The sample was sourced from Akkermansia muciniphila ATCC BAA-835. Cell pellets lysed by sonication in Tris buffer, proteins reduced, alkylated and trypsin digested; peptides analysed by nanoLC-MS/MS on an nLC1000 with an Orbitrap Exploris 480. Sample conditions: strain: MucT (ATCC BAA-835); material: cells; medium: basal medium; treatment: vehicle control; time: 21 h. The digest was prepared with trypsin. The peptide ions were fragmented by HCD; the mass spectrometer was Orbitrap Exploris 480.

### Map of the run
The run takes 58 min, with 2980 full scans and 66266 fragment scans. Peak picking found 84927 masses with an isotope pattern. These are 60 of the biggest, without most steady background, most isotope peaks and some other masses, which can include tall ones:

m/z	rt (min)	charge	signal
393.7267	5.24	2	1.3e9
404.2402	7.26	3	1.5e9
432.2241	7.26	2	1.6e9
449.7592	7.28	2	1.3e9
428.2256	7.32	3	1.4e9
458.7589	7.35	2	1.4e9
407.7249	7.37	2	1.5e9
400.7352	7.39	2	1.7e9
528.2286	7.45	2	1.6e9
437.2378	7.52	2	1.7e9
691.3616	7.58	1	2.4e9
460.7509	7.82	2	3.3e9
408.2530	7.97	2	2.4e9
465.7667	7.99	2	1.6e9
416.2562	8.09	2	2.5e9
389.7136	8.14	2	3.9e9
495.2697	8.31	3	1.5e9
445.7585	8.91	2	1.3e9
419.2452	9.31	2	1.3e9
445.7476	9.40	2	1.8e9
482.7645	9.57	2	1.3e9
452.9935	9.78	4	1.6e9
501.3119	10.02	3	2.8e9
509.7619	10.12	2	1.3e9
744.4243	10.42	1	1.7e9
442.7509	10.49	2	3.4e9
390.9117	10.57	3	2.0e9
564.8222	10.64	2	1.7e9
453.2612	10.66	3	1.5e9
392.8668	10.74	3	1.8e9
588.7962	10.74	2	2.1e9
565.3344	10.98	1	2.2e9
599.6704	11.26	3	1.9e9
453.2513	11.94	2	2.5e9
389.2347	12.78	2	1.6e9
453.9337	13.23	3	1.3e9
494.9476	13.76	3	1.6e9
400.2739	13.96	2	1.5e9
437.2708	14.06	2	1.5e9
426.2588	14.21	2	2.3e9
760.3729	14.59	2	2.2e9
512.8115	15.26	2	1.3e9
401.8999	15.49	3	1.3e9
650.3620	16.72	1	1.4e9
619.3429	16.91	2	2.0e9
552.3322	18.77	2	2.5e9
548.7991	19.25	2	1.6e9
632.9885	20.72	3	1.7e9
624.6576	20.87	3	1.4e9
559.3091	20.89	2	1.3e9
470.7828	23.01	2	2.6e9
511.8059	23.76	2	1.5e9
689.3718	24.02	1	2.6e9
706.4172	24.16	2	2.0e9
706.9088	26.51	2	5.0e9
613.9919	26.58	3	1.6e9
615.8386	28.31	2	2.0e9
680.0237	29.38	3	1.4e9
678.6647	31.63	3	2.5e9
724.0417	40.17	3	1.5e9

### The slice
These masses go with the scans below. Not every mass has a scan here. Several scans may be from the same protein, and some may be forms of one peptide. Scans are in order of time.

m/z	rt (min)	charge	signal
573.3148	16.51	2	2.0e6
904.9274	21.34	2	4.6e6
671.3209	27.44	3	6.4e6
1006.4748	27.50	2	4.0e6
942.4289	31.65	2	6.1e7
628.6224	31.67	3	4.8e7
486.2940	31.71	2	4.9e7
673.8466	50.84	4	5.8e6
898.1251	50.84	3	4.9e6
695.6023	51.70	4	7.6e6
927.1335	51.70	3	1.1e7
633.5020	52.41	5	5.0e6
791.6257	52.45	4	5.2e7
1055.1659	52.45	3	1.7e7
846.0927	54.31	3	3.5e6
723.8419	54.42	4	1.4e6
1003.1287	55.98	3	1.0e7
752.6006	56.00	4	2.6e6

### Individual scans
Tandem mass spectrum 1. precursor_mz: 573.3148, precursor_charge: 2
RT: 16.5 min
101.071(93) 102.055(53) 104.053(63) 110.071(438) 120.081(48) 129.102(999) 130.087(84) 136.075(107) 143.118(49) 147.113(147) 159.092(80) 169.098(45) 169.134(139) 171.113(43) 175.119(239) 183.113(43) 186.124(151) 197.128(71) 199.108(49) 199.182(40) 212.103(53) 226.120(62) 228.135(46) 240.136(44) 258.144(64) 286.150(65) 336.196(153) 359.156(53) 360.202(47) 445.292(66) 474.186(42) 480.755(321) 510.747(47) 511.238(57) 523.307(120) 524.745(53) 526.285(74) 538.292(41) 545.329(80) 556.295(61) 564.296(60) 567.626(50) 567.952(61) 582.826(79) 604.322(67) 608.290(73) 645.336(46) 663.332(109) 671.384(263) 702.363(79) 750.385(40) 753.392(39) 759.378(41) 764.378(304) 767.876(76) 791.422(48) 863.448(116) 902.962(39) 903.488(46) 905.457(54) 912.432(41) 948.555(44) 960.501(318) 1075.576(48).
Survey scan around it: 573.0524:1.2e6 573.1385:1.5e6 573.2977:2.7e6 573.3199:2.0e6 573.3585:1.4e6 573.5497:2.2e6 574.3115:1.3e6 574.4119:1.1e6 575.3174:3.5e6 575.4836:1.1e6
Proposed peptides: no confident match

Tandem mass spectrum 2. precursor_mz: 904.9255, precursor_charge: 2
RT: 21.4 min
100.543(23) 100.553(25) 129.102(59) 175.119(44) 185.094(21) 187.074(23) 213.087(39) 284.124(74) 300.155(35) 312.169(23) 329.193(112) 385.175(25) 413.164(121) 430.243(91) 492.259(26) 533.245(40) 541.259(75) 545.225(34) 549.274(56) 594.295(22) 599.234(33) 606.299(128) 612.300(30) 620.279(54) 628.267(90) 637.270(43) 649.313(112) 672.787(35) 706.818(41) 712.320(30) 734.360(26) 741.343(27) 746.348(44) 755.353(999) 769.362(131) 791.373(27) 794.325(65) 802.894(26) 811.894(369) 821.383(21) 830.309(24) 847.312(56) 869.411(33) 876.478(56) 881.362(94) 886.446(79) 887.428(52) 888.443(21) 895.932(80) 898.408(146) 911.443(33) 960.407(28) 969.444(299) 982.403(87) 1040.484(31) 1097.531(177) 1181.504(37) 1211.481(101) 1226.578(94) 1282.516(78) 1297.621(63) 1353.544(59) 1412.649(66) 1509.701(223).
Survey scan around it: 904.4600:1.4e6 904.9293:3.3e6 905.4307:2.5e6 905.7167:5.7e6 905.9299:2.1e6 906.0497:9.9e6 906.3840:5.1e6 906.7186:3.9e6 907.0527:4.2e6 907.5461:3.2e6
Proposed peptides: unknown

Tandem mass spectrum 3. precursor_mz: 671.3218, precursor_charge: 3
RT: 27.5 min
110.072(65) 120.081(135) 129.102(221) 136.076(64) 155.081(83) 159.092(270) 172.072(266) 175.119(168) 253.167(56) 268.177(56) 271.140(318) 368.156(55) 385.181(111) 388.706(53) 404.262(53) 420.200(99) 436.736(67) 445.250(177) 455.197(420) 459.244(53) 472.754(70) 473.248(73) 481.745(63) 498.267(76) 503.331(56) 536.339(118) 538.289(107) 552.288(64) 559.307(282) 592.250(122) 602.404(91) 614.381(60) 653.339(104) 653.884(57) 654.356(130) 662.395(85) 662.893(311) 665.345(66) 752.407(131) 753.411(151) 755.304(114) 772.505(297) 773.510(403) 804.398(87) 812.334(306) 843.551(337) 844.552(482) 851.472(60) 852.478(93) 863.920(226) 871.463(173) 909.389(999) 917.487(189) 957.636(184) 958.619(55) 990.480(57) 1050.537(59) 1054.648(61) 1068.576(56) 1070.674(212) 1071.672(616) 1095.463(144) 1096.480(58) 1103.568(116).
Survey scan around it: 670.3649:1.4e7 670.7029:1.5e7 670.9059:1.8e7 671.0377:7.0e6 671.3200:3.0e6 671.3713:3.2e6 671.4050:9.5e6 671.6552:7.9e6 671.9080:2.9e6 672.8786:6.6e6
Proposed peptides:
  KDKNGNFIWPGYGDNMR [0.99]
Source protein: Phosphoenolpyruvate carboxykinase [GTP] (pckG, B2URF0)
Peak assignments: 120.08 is imm F, 136.08 is imm Y, 159.09 is imm W, 175.12 is y1+, 420.20 is y3+, 455.20 is y8++, 459.24 is b8++, 552.29 is b9++, 592.25 is y5+, 755.30 is y6+, 804.40 is b7+, 812.33 is y7+, 909.39 is y8+, 917.49 is b8+, 1095.46 is y9+, 1103.57 is b9+
Apparently also in the isolation window: NGVNLAGLVVTKR, charge 2, m/z 670.91; its peaks: 172.07 is b2+, 271.14 is b3+, 385.18 is b4+, 404.26 is y3+, 498.27 is b5+, 503.33 is y4+, 772.51 is y7+

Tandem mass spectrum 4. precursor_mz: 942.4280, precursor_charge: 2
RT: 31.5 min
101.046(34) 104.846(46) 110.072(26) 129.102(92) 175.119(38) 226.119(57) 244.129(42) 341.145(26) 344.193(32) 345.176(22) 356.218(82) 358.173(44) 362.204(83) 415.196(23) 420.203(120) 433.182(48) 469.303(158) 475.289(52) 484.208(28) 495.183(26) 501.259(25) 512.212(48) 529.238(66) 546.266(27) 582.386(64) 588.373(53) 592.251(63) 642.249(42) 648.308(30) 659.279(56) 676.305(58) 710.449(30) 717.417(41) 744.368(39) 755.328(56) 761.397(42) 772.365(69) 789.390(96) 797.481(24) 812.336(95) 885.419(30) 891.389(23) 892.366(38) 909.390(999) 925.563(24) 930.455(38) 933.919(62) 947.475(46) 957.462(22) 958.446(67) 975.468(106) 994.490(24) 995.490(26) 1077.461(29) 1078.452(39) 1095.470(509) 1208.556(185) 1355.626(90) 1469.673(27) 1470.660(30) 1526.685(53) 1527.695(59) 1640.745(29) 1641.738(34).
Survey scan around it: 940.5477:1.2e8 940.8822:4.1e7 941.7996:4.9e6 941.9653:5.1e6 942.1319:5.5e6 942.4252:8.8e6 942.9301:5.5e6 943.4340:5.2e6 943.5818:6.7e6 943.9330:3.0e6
Compared with scan 3, the neutral mass is about 128.10 Da lighter. Shared peaks include that scan's y1+, y3+, y5+, y7+, y8+ and y9+. Moved by the same mass: that scan's b7+ to 676.31 (b6+ here), b8+ to 789.39 (b7+ here), b9+ to 975.47 (b8+ here).
Proposed peptides:
  DKNGNFIWPGYGDNMR [0.99]
Source protein: Phosphoenolpyruvate carboxykinase [GTP] (pckG, B2URF0)
Peak assignments: 175.12 is y1+, 226.12 is b2-H2O+, 244.13 is b2+, 341.15 is b3-NH3+, 358.17 is b3+, 415.20 is b4+, 420.20 is y3+, 433.18 is internal NGNF, 512.21 is b5-NH3+, 529.24 is b5+, 592.25 is y5+, 648.31 is a6+, 659.28 is b6-NH3+, 676.31 is b6+, 761.40 is a7+, 772.37 is b7-NH3+, 789.39 is b7+, 812.34 is y7+, 892.37 is y8-NH3+, 909.39 is y8+, 933.92 is prec-NH3++, 947.48 is a8+, 957.46 is b8-H2O+, 958.45 is b8-NH3+, 975.47 is b8+, 1077.46 is y9-H2O+, 1078.45 is y9-NH3+, 1095.47 is y9+, 1208.56 is y10+, 1355.63 is y11+, 1469.67 is y12+, 1526.69 is y13+, 1527.70 is y13+ 13C

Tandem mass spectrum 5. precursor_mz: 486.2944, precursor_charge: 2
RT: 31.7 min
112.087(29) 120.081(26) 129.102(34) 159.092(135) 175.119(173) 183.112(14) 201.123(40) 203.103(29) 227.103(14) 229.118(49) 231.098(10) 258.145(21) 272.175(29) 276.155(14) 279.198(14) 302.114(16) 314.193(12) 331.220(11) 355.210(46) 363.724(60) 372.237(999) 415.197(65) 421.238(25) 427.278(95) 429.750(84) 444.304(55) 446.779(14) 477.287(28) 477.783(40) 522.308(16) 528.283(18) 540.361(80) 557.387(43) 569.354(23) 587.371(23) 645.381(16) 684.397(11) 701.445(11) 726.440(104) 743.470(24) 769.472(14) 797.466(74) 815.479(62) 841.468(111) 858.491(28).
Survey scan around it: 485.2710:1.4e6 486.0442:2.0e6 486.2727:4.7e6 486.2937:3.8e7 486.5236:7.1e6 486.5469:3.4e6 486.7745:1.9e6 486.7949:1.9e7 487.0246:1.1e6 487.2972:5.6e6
Proposed peptides:
  LDWILRR [0.99]
Source protein: Phosphoenolpyruvate carboxykinase [GTP] (pckG, B2URF0)
Peak assignments: 112.09 is imm R-NH3, 159.09 is imm W, 175.12 is y1+, 201.12 is a2+, 229.12 is b2+, 279.20 is y4++, 302.11 is internal DW, 314.19 is y2-NH3+, 331.22 is y2+, 363.72 is y5-NH3++, 372.24 is y5++, 415.20 is b3+, 421.24 is y6-NH3++, 427.28 is y3-NH3+, 429.75 is y6++, 444.30 is y3+, 477.29 is prec-H2O++, 477.78 is prec-NH3++, 528.28 is b4+, 540.36 is y4-NH3+, 557.39 is y4+, 569.35 is internal WILR, 726.44 is y5-NH3+, 743.47 is y5+, 769.47 is a6+, 797.47 is b6+, 841.47 is y6-NH3+, 858.49 is y6+

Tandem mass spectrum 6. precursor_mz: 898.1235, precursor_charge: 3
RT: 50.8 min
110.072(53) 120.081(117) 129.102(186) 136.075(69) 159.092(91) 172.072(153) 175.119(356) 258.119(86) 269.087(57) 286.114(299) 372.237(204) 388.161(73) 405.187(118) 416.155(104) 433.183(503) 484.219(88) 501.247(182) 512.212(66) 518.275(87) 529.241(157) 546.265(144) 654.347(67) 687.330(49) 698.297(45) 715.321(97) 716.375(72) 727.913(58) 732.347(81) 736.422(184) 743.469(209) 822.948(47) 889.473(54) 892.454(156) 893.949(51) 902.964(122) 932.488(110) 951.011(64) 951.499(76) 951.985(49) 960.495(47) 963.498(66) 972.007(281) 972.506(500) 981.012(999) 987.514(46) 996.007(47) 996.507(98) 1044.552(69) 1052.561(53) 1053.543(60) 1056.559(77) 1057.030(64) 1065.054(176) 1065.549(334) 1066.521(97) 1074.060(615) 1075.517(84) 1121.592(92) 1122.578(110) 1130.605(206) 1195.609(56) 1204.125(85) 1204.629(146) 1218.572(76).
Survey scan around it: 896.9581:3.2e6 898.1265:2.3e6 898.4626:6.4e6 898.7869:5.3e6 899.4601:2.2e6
Against scan 5, the neutral mass is about 1720.77 Da heavier. Recurring here: scan 5's y1+, y5+ and y5++.
Proposed peptides:
  NGNFIWPGYGDNMRVLDWILRR [0.90]
Source protein: Phosphoenolpyruvate carboxykinase [GTP] (pckG, B2URF0)
Peak assignments: 120.08 is imm F, 136.08 is imm Y, 159.09 is imm W, 172.07 is b2+, 175.12 is y1+, 258.12 is a3+, 269.09 is b3-NH3+, 286.11 is b3+, 372.24 is y5++, 405.19 is a4+, 416.16 is b4-NH3+, 433.18 is b4+, 518.28 is a5+, 529.24 is b5-NH3+, 546.27 is b5+, 715.32 is b6-NH3+, 727.91 is y11-NH3++, 732.35 is b6+, 736.42 is y11++, 743.47 is y5+, 892.45 is prec-NH3+++, 932.49 is y15++, 972.01 is y16-H2O++, 972.51 is y16-NH3++, 981.01 is y16++, 1065.05 is y17-H2O++, 1065.55 is y17-NH3++, 1074.06 is y17++, 1121.59 is y18-H2O++, 1130.61 is y18++, 1195.61 is y19-NH3++, 1204.13 is y19++, 1204.63 is y19++ 13C

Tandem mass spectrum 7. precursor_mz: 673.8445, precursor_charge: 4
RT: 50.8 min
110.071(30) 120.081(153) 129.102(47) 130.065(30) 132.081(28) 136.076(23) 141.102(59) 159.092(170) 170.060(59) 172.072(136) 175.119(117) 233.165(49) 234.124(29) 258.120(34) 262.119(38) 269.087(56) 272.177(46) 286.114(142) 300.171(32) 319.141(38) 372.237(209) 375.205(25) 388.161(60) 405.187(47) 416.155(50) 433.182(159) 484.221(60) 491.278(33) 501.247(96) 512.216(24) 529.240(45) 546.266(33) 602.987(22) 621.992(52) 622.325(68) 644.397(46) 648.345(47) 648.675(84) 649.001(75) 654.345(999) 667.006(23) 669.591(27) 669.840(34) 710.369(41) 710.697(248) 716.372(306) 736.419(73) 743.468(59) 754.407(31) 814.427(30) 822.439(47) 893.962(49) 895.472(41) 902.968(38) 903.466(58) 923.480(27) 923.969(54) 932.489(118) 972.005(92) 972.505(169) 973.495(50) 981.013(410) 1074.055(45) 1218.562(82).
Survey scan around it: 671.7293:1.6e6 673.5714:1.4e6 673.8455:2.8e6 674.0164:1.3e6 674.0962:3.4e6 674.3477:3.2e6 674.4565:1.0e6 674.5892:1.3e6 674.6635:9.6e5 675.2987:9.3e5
The same neutral mass as scan 6, at another charge and at about the same time. Recurring here: scan 6's b5+, y1+, y5+, y5++, y11++, y15++, y16++ and y17++.
Proposed peptides:
  NGNFIWPGYGDNMRVLDWILRR [0.99]
Source protein: Phosphoenolpyruvate carboxykinase [GTP] (pckG, B2URF0)
Peak assignments: 120.08 is imm F, 136.08 is imm Y, 159.09 is imm W, 172.07 is b2+, 175.12 is y1+, 234.12 is internal NF-CO, 258.12 is a3+, 262.12 is internal NF, 269.09 is b3-NH3+, 272.18 is internal IW-CO, 286.11 is b3+, 300.17 is internal IW, 319.14 is internal GNF, 372.24 is y5++, 375.21 is internal NFI, 405.19 is a4+, 416.16 is b4-NH3+, 433.18 is b4+, 491.28 is y11+++, 529.24 is b5-NH3+, 546.27 is b5+, 602.99 is y14+++, 621.99 is y15+++, 622.33 is y15+++ 13C, 654.35 is y16+++, 669.59 is prec-NH3++++, 669.84 is prec-NH3++++ 13C, 716.37 is y17+++, 736.42 is y11++, 743.47 is y5+, 822.44 is y13++, 923.48 is y15-H2O++, 923.97 is y15-NH3++, 932.49 is y15++, 972.01 is y16-H2O++, 972.51 is y16-NH3++, 981.01 is y16++, 1074.06 is y17++

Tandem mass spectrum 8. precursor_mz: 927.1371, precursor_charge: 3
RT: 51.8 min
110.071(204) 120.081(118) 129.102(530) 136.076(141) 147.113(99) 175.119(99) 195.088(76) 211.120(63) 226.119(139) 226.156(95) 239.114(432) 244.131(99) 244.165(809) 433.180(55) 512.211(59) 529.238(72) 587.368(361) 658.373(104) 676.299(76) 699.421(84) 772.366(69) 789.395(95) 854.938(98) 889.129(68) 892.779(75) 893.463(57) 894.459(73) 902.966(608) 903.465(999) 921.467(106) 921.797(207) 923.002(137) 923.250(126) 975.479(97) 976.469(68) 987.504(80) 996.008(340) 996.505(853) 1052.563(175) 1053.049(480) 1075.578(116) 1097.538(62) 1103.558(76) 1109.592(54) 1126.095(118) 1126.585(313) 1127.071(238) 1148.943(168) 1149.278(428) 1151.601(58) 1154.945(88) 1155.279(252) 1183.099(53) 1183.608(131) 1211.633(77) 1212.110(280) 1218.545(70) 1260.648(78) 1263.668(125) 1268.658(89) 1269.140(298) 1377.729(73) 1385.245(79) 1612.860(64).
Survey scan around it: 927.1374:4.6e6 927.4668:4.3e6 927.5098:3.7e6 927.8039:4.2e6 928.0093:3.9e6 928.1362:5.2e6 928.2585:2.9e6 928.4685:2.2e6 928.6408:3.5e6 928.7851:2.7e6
Against scan 4, this peptide measures about 895.55 Da heavier. Recurring here: that scan's b2+, b5+, b6+, b7+, b8+ and y1+.
Proposed peptides:
  DKNGNFIWPGYGDNMRVLDWILR [0.90]
Source protein: Phosphoenolpyruvate carboxykinase [GTP] (pckG, B2URF0)
Peak assignments: 120.08 is imm F, 136.08 is imm Y, 175.12 is y1+, 226.12 is b2-H2O+, 244.13 is b2+, 512.21 is b5-NH3+, 529.24 is b5+, 587.37 is y4+, 658.37 is y10++, 676.30 is b6+, 772.37 is b7-NH3+, 789.40 is b7+, 894.46 is y15-NH3++, 902.97 is y15++, 903.47 is y15++ 13C, 921.47 is prec-NH3+++, 921.80 is prec-NH3+++ 13C, 975.48 is b8+, 987.50 is y16-NH3++, 996.01 is y16++, 1052.56 is y17++, 1126.10 is y18++, 1183.10 is y19++, 1183.61 is y19++ 13C, 1211.63 is y20++, 1268.66 is y21++

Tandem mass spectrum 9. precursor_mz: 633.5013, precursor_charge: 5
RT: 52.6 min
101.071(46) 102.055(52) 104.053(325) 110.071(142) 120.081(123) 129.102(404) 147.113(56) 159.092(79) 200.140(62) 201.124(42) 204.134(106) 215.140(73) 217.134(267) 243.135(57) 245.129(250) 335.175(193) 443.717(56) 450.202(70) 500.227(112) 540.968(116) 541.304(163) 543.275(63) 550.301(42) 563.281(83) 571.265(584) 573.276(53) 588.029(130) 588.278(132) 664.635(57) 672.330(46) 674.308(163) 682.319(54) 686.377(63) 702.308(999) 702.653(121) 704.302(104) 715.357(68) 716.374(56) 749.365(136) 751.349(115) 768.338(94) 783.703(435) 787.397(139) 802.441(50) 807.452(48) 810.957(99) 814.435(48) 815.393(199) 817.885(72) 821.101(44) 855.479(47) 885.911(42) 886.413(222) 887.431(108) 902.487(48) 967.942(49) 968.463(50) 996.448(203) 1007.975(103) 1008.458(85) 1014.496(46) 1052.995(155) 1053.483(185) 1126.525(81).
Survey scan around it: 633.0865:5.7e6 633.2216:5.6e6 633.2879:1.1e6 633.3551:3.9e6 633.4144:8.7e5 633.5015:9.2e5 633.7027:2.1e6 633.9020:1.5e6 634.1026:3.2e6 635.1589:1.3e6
Proposed peptides:
  RDPMAMLPFIGYHVGDYWQHWLDMGK [0.99]
Source protein: Phosphoenolpyruvate carboxykinase [GTP] (pckG, B2URF0)
Peak assignments: 101.07 is imm Q, 104.05 is imm M, 110.07 is imm H, 120.08 is imm F, 129.10 is y1-H2O+, 147.11 is y1+, 159.09 is imm W, 204.13 is y2+, 217.13 is internal PF-CO, 245.13 is internal PF, 335.18 is y3+, 443.72 is y7++, 450.20 is y4+, 500.23 is b4+, 543.28 is a5+, 563.28 is y5+, 571.27 is b5+, 664.64 is y16+++, 674.31 is a6+, 682.32 is y10++, 702.31 is b6+, 715.36 is internal PFIGYH, 749.37 is y6+, 751.35 is y18+++, 768.34 is y12++, 783.70 is y19+++, 787.40 is a7+, 815.39 is b7+, 817.89 is y13++, 886.41 is y7+, 967.94 is y15++, 996.45 is y16++, 1014.50 is y8+, 1053.00 is y17++, 1126.53 is y18++

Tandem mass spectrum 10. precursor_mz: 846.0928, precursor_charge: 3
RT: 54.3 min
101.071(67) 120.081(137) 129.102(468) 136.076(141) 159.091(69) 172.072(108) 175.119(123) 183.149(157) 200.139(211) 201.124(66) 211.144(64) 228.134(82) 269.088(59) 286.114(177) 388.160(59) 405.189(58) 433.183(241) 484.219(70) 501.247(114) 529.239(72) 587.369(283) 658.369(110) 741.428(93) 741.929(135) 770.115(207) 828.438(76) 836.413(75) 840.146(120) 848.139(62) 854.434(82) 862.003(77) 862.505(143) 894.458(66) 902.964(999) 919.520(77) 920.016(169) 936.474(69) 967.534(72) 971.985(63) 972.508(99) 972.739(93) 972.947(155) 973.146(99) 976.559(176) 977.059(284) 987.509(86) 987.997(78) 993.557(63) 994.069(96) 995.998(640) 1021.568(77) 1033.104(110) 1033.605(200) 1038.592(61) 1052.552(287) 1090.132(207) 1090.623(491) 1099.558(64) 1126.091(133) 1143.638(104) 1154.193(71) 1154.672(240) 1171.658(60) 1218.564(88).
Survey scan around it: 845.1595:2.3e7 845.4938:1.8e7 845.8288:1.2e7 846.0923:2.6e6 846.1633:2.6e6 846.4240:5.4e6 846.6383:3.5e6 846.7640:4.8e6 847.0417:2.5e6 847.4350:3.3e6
Relative to scan 6, the neutral mass is about 156.09 Da lighter. The peaks in common include scan 6's b2+, b3+, b4+ and y1+. Shifted by that mass, divided by the ion's charge: scan 6's y5+ to 587.37 (y4+ here), y11++ to 658.37 (y10++ here), y15++ to 854.43 (y14++ here), y16++ to 902.96 (y15++ here), y17++ to 996.00 (y16++ here).
Proposed peptides:
  NGNFIWPGYGDNMRVLDWILR [0.90]
Source protein: Phosphoenolpyruvate carboxykinase [GTP] (pckG, B2URF0)
Peak assignments: 120.08 is imm F, 136.08 is imm Y, 159.09 is imm W, 172.07 is b2+, 175.12 is y1+, 269.09 is b3-NH3+, 286.11 is b3+, 405.19 is a4+, 433.18 is b4+, 529.24 is b5-NH3+, 587.37 is y4+, 658.37 is y10++, 854.43 is y14++, 902.96 is y15++, 996.00 is y16++, 1052.55 is y17++

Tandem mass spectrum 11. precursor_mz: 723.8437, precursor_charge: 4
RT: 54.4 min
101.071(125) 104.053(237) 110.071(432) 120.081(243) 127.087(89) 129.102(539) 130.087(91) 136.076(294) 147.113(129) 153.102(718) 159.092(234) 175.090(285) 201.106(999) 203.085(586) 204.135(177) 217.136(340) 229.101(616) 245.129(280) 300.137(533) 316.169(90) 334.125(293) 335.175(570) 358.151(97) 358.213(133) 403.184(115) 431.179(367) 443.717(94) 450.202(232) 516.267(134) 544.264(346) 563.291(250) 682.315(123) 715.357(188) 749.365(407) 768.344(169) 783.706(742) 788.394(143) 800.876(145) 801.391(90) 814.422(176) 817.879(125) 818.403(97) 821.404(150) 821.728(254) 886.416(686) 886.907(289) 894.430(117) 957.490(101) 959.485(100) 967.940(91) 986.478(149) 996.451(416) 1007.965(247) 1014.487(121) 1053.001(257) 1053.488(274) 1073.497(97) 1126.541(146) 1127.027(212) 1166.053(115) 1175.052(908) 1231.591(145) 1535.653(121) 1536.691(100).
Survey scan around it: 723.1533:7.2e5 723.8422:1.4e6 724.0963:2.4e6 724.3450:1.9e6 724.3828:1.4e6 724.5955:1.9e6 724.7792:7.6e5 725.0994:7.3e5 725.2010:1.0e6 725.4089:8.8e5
Against scan 9, the neutral mass is about 271.12 Da lighter. Recurring here: scan 9's y10++, y12++, y13++, y15++, y16++, y17++, y18++ and y19+++. Moved by the same mass: scan 9's b4+ to 229.10 (b2+ here), b5+ to 300.14 (b3+ here), b6+ to 431.18 (b4+ here), b7+ to 544.26 (b5+ here).
Proposed peptides:
  PMAMLPFIGYHVGDYWQHWLDMGK [0.99]
Source protein: Phosphoenolpyruvate carboxykinase [GTP] (pckG, B2URF0)
Peak assignments: 101.07 is imm Q, 104.05 is imm M, 110.07 is imm H, 120.08 is imm F, 129.10 is y1-H2O+, 130.09 is y1-NH3+, 136.08 is imm Y, 147.11 is y1+, 159.09 is imm W, 175.09 is internal MA-CO, 201.11 is a2+, 203.09 is internal MA, 204.14 is y2+, 217.14 is internal PF-CO, 229.10 is b2+, 245.13 is internal PF, 300.14 is b3+, 316.17 is internal AML, 334.13 is internal MAM, 335.18 is y3+, 358.15 is internal GYH, 358.21 is internal LPF, 403.18 is a4+, 431.18 is b4+, 443.72 is y7++, 450.20 is y4+, 516.27 is a5+, 544.26 is b5+, 563.29 is y5+, 682.32 is y10++, 715.36 is internal PFIGYH, 749.37 is y6+, 768.34 is y12++, 783.71 is y19+++, 788.39 is b7+, 817.88 is y13++, 821.40 is y20+++, 886.42 is y7+, 967.94 is y15++, 996.45 is y16++, 1014.49 is y8+, 1053.00 is y17++, 1126.54 is y18++, 1166.05 is y19-H2O++, 1175.05 is y19++, 1231.59 is y20++

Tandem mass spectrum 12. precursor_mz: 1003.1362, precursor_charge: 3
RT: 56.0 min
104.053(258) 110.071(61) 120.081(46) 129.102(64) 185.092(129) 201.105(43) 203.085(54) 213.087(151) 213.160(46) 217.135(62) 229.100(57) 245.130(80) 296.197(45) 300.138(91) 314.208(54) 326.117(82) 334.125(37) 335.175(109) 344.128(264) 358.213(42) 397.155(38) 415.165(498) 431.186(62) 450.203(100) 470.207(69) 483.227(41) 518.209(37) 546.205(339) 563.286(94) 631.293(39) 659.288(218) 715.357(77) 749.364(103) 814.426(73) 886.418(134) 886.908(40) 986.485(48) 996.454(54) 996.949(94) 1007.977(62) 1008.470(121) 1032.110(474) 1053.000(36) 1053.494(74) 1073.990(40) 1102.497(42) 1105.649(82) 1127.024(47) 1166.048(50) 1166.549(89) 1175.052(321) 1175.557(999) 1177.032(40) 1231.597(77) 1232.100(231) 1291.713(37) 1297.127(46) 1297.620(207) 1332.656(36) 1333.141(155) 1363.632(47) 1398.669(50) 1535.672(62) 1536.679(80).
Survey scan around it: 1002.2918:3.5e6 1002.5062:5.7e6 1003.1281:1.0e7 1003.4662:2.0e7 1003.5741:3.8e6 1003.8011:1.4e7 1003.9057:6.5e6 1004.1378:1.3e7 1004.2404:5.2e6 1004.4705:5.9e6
Relative to scan 11, this peptide measures about 115.04 Da heavier. Recurring here: scan 11's y4+, y5+, y6+, y7+, y16++, y17++, y19++ and y20++.
Proposed peptides:
  DPMAMLPFIGYHVGDYWQHWLDMGK [0.99]
Source protein: Phosphoenolpyruvate carboxykinase [GTP] (pckG, B2URF0)
Peak assignments: 104.05 is imm M, 110.07 is imm H, 120.08 is imm F, 129.10 is y1-H2O+, 185.09 is a2+, 201.11 is internal PM-CO, 203.09 is internal MA, 213.09 is b2+, 217.14 is internal PF-CO, 229.10 is internal PM, 245.13 is internal PF, 300.14 is internal PMA, 326.12 is b3-H2O+, 334.13 is internal MAM, 335.18 is y3+, 344.13 is b3+, 358.21 is internal LPF, 397.16 is b4-H2O+, 415.17 is b4+, 450.20 is y4+, 518.21 is a5+, 546.21 is b5+, 563.29 is y5+, 631.29 is a6+, 659.29 is b6+, 715.36 is internal PFIGYH, 749.36 is y6+, 886.42 is y7+, 996.45 is y16++, 996.95 is y16++ 13C, 1053.00 is y17++, 1053.49 is y17++ 13C, 1166.05 is y19-H2O++, 1166.55 is y19-NH3++, 1175.05 is y19++, 1231.60 is y20++, 1297.13 is y21++, 1363.63 is y10+, 1535.67 is y12+, 1536.68 is y12+ 13C

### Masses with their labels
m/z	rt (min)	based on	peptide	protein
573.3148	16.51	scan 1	unlabelled	-
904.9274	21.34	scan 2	unlabelled	-
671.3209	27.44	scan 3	KDKNGNFIWPGYGDNMR	pckG
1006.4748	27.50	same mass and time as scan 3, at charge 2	KDKNGNFIWPGYGDNMR	pckG
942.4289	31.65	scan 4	DKNGNFIWPGYGDNMR	pckG
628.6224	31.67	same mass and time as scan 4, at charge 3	DKNGNFIWPGYGDNMR	pckG
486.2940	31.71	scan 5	LDWILRR	pckG
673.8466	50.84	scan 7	NGNFIWPGYGDNMRVLDWILRR	pckG
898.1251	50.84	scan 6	NGNFIWPGYGDNMRVLDWILRR	pckG
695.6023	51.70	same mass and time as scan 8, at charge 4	DKNGNFIWPGYGDNMRVLDWILR	pckG
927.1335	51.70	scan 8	DKNGNFIWPGYGDNMRVLDWILR	pckG
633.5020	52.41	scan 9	RDPMAMLPFIGYHVGDYWQHWLDMGK	pckG
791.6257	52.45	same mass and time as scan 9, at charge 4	RDPMAMLPFIGYHVGDYWQHWLDMGK	pckG
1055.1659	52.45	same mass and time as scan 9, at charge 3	RDPMAMLPFIGYHVGDYWQHWLDMGK	pckG
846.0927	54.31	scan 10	NGNFIWPGYGDNMRVLDWILR	pckG
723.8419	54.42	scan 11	PMAMLPFIGYHVGDYWQHWLDMGK	pckG
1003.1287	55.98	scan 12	DPMAMLPFIGYHVGDYWQHWLDMGK	pckG
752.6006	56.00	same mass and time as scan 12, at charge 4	DPMAMLPFIGYHVGDYWQHWLDMGK	pckG

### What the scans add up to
- Scans 3, 4, 5, 6, 7, 8, 9, 10, 11 and 12: 9 peptides of Phosphoenolpyruvate carboxykinase [GTP] (pckG, B2URF0). These scans cover residues 465-490 and 506-530 of its 608 residues.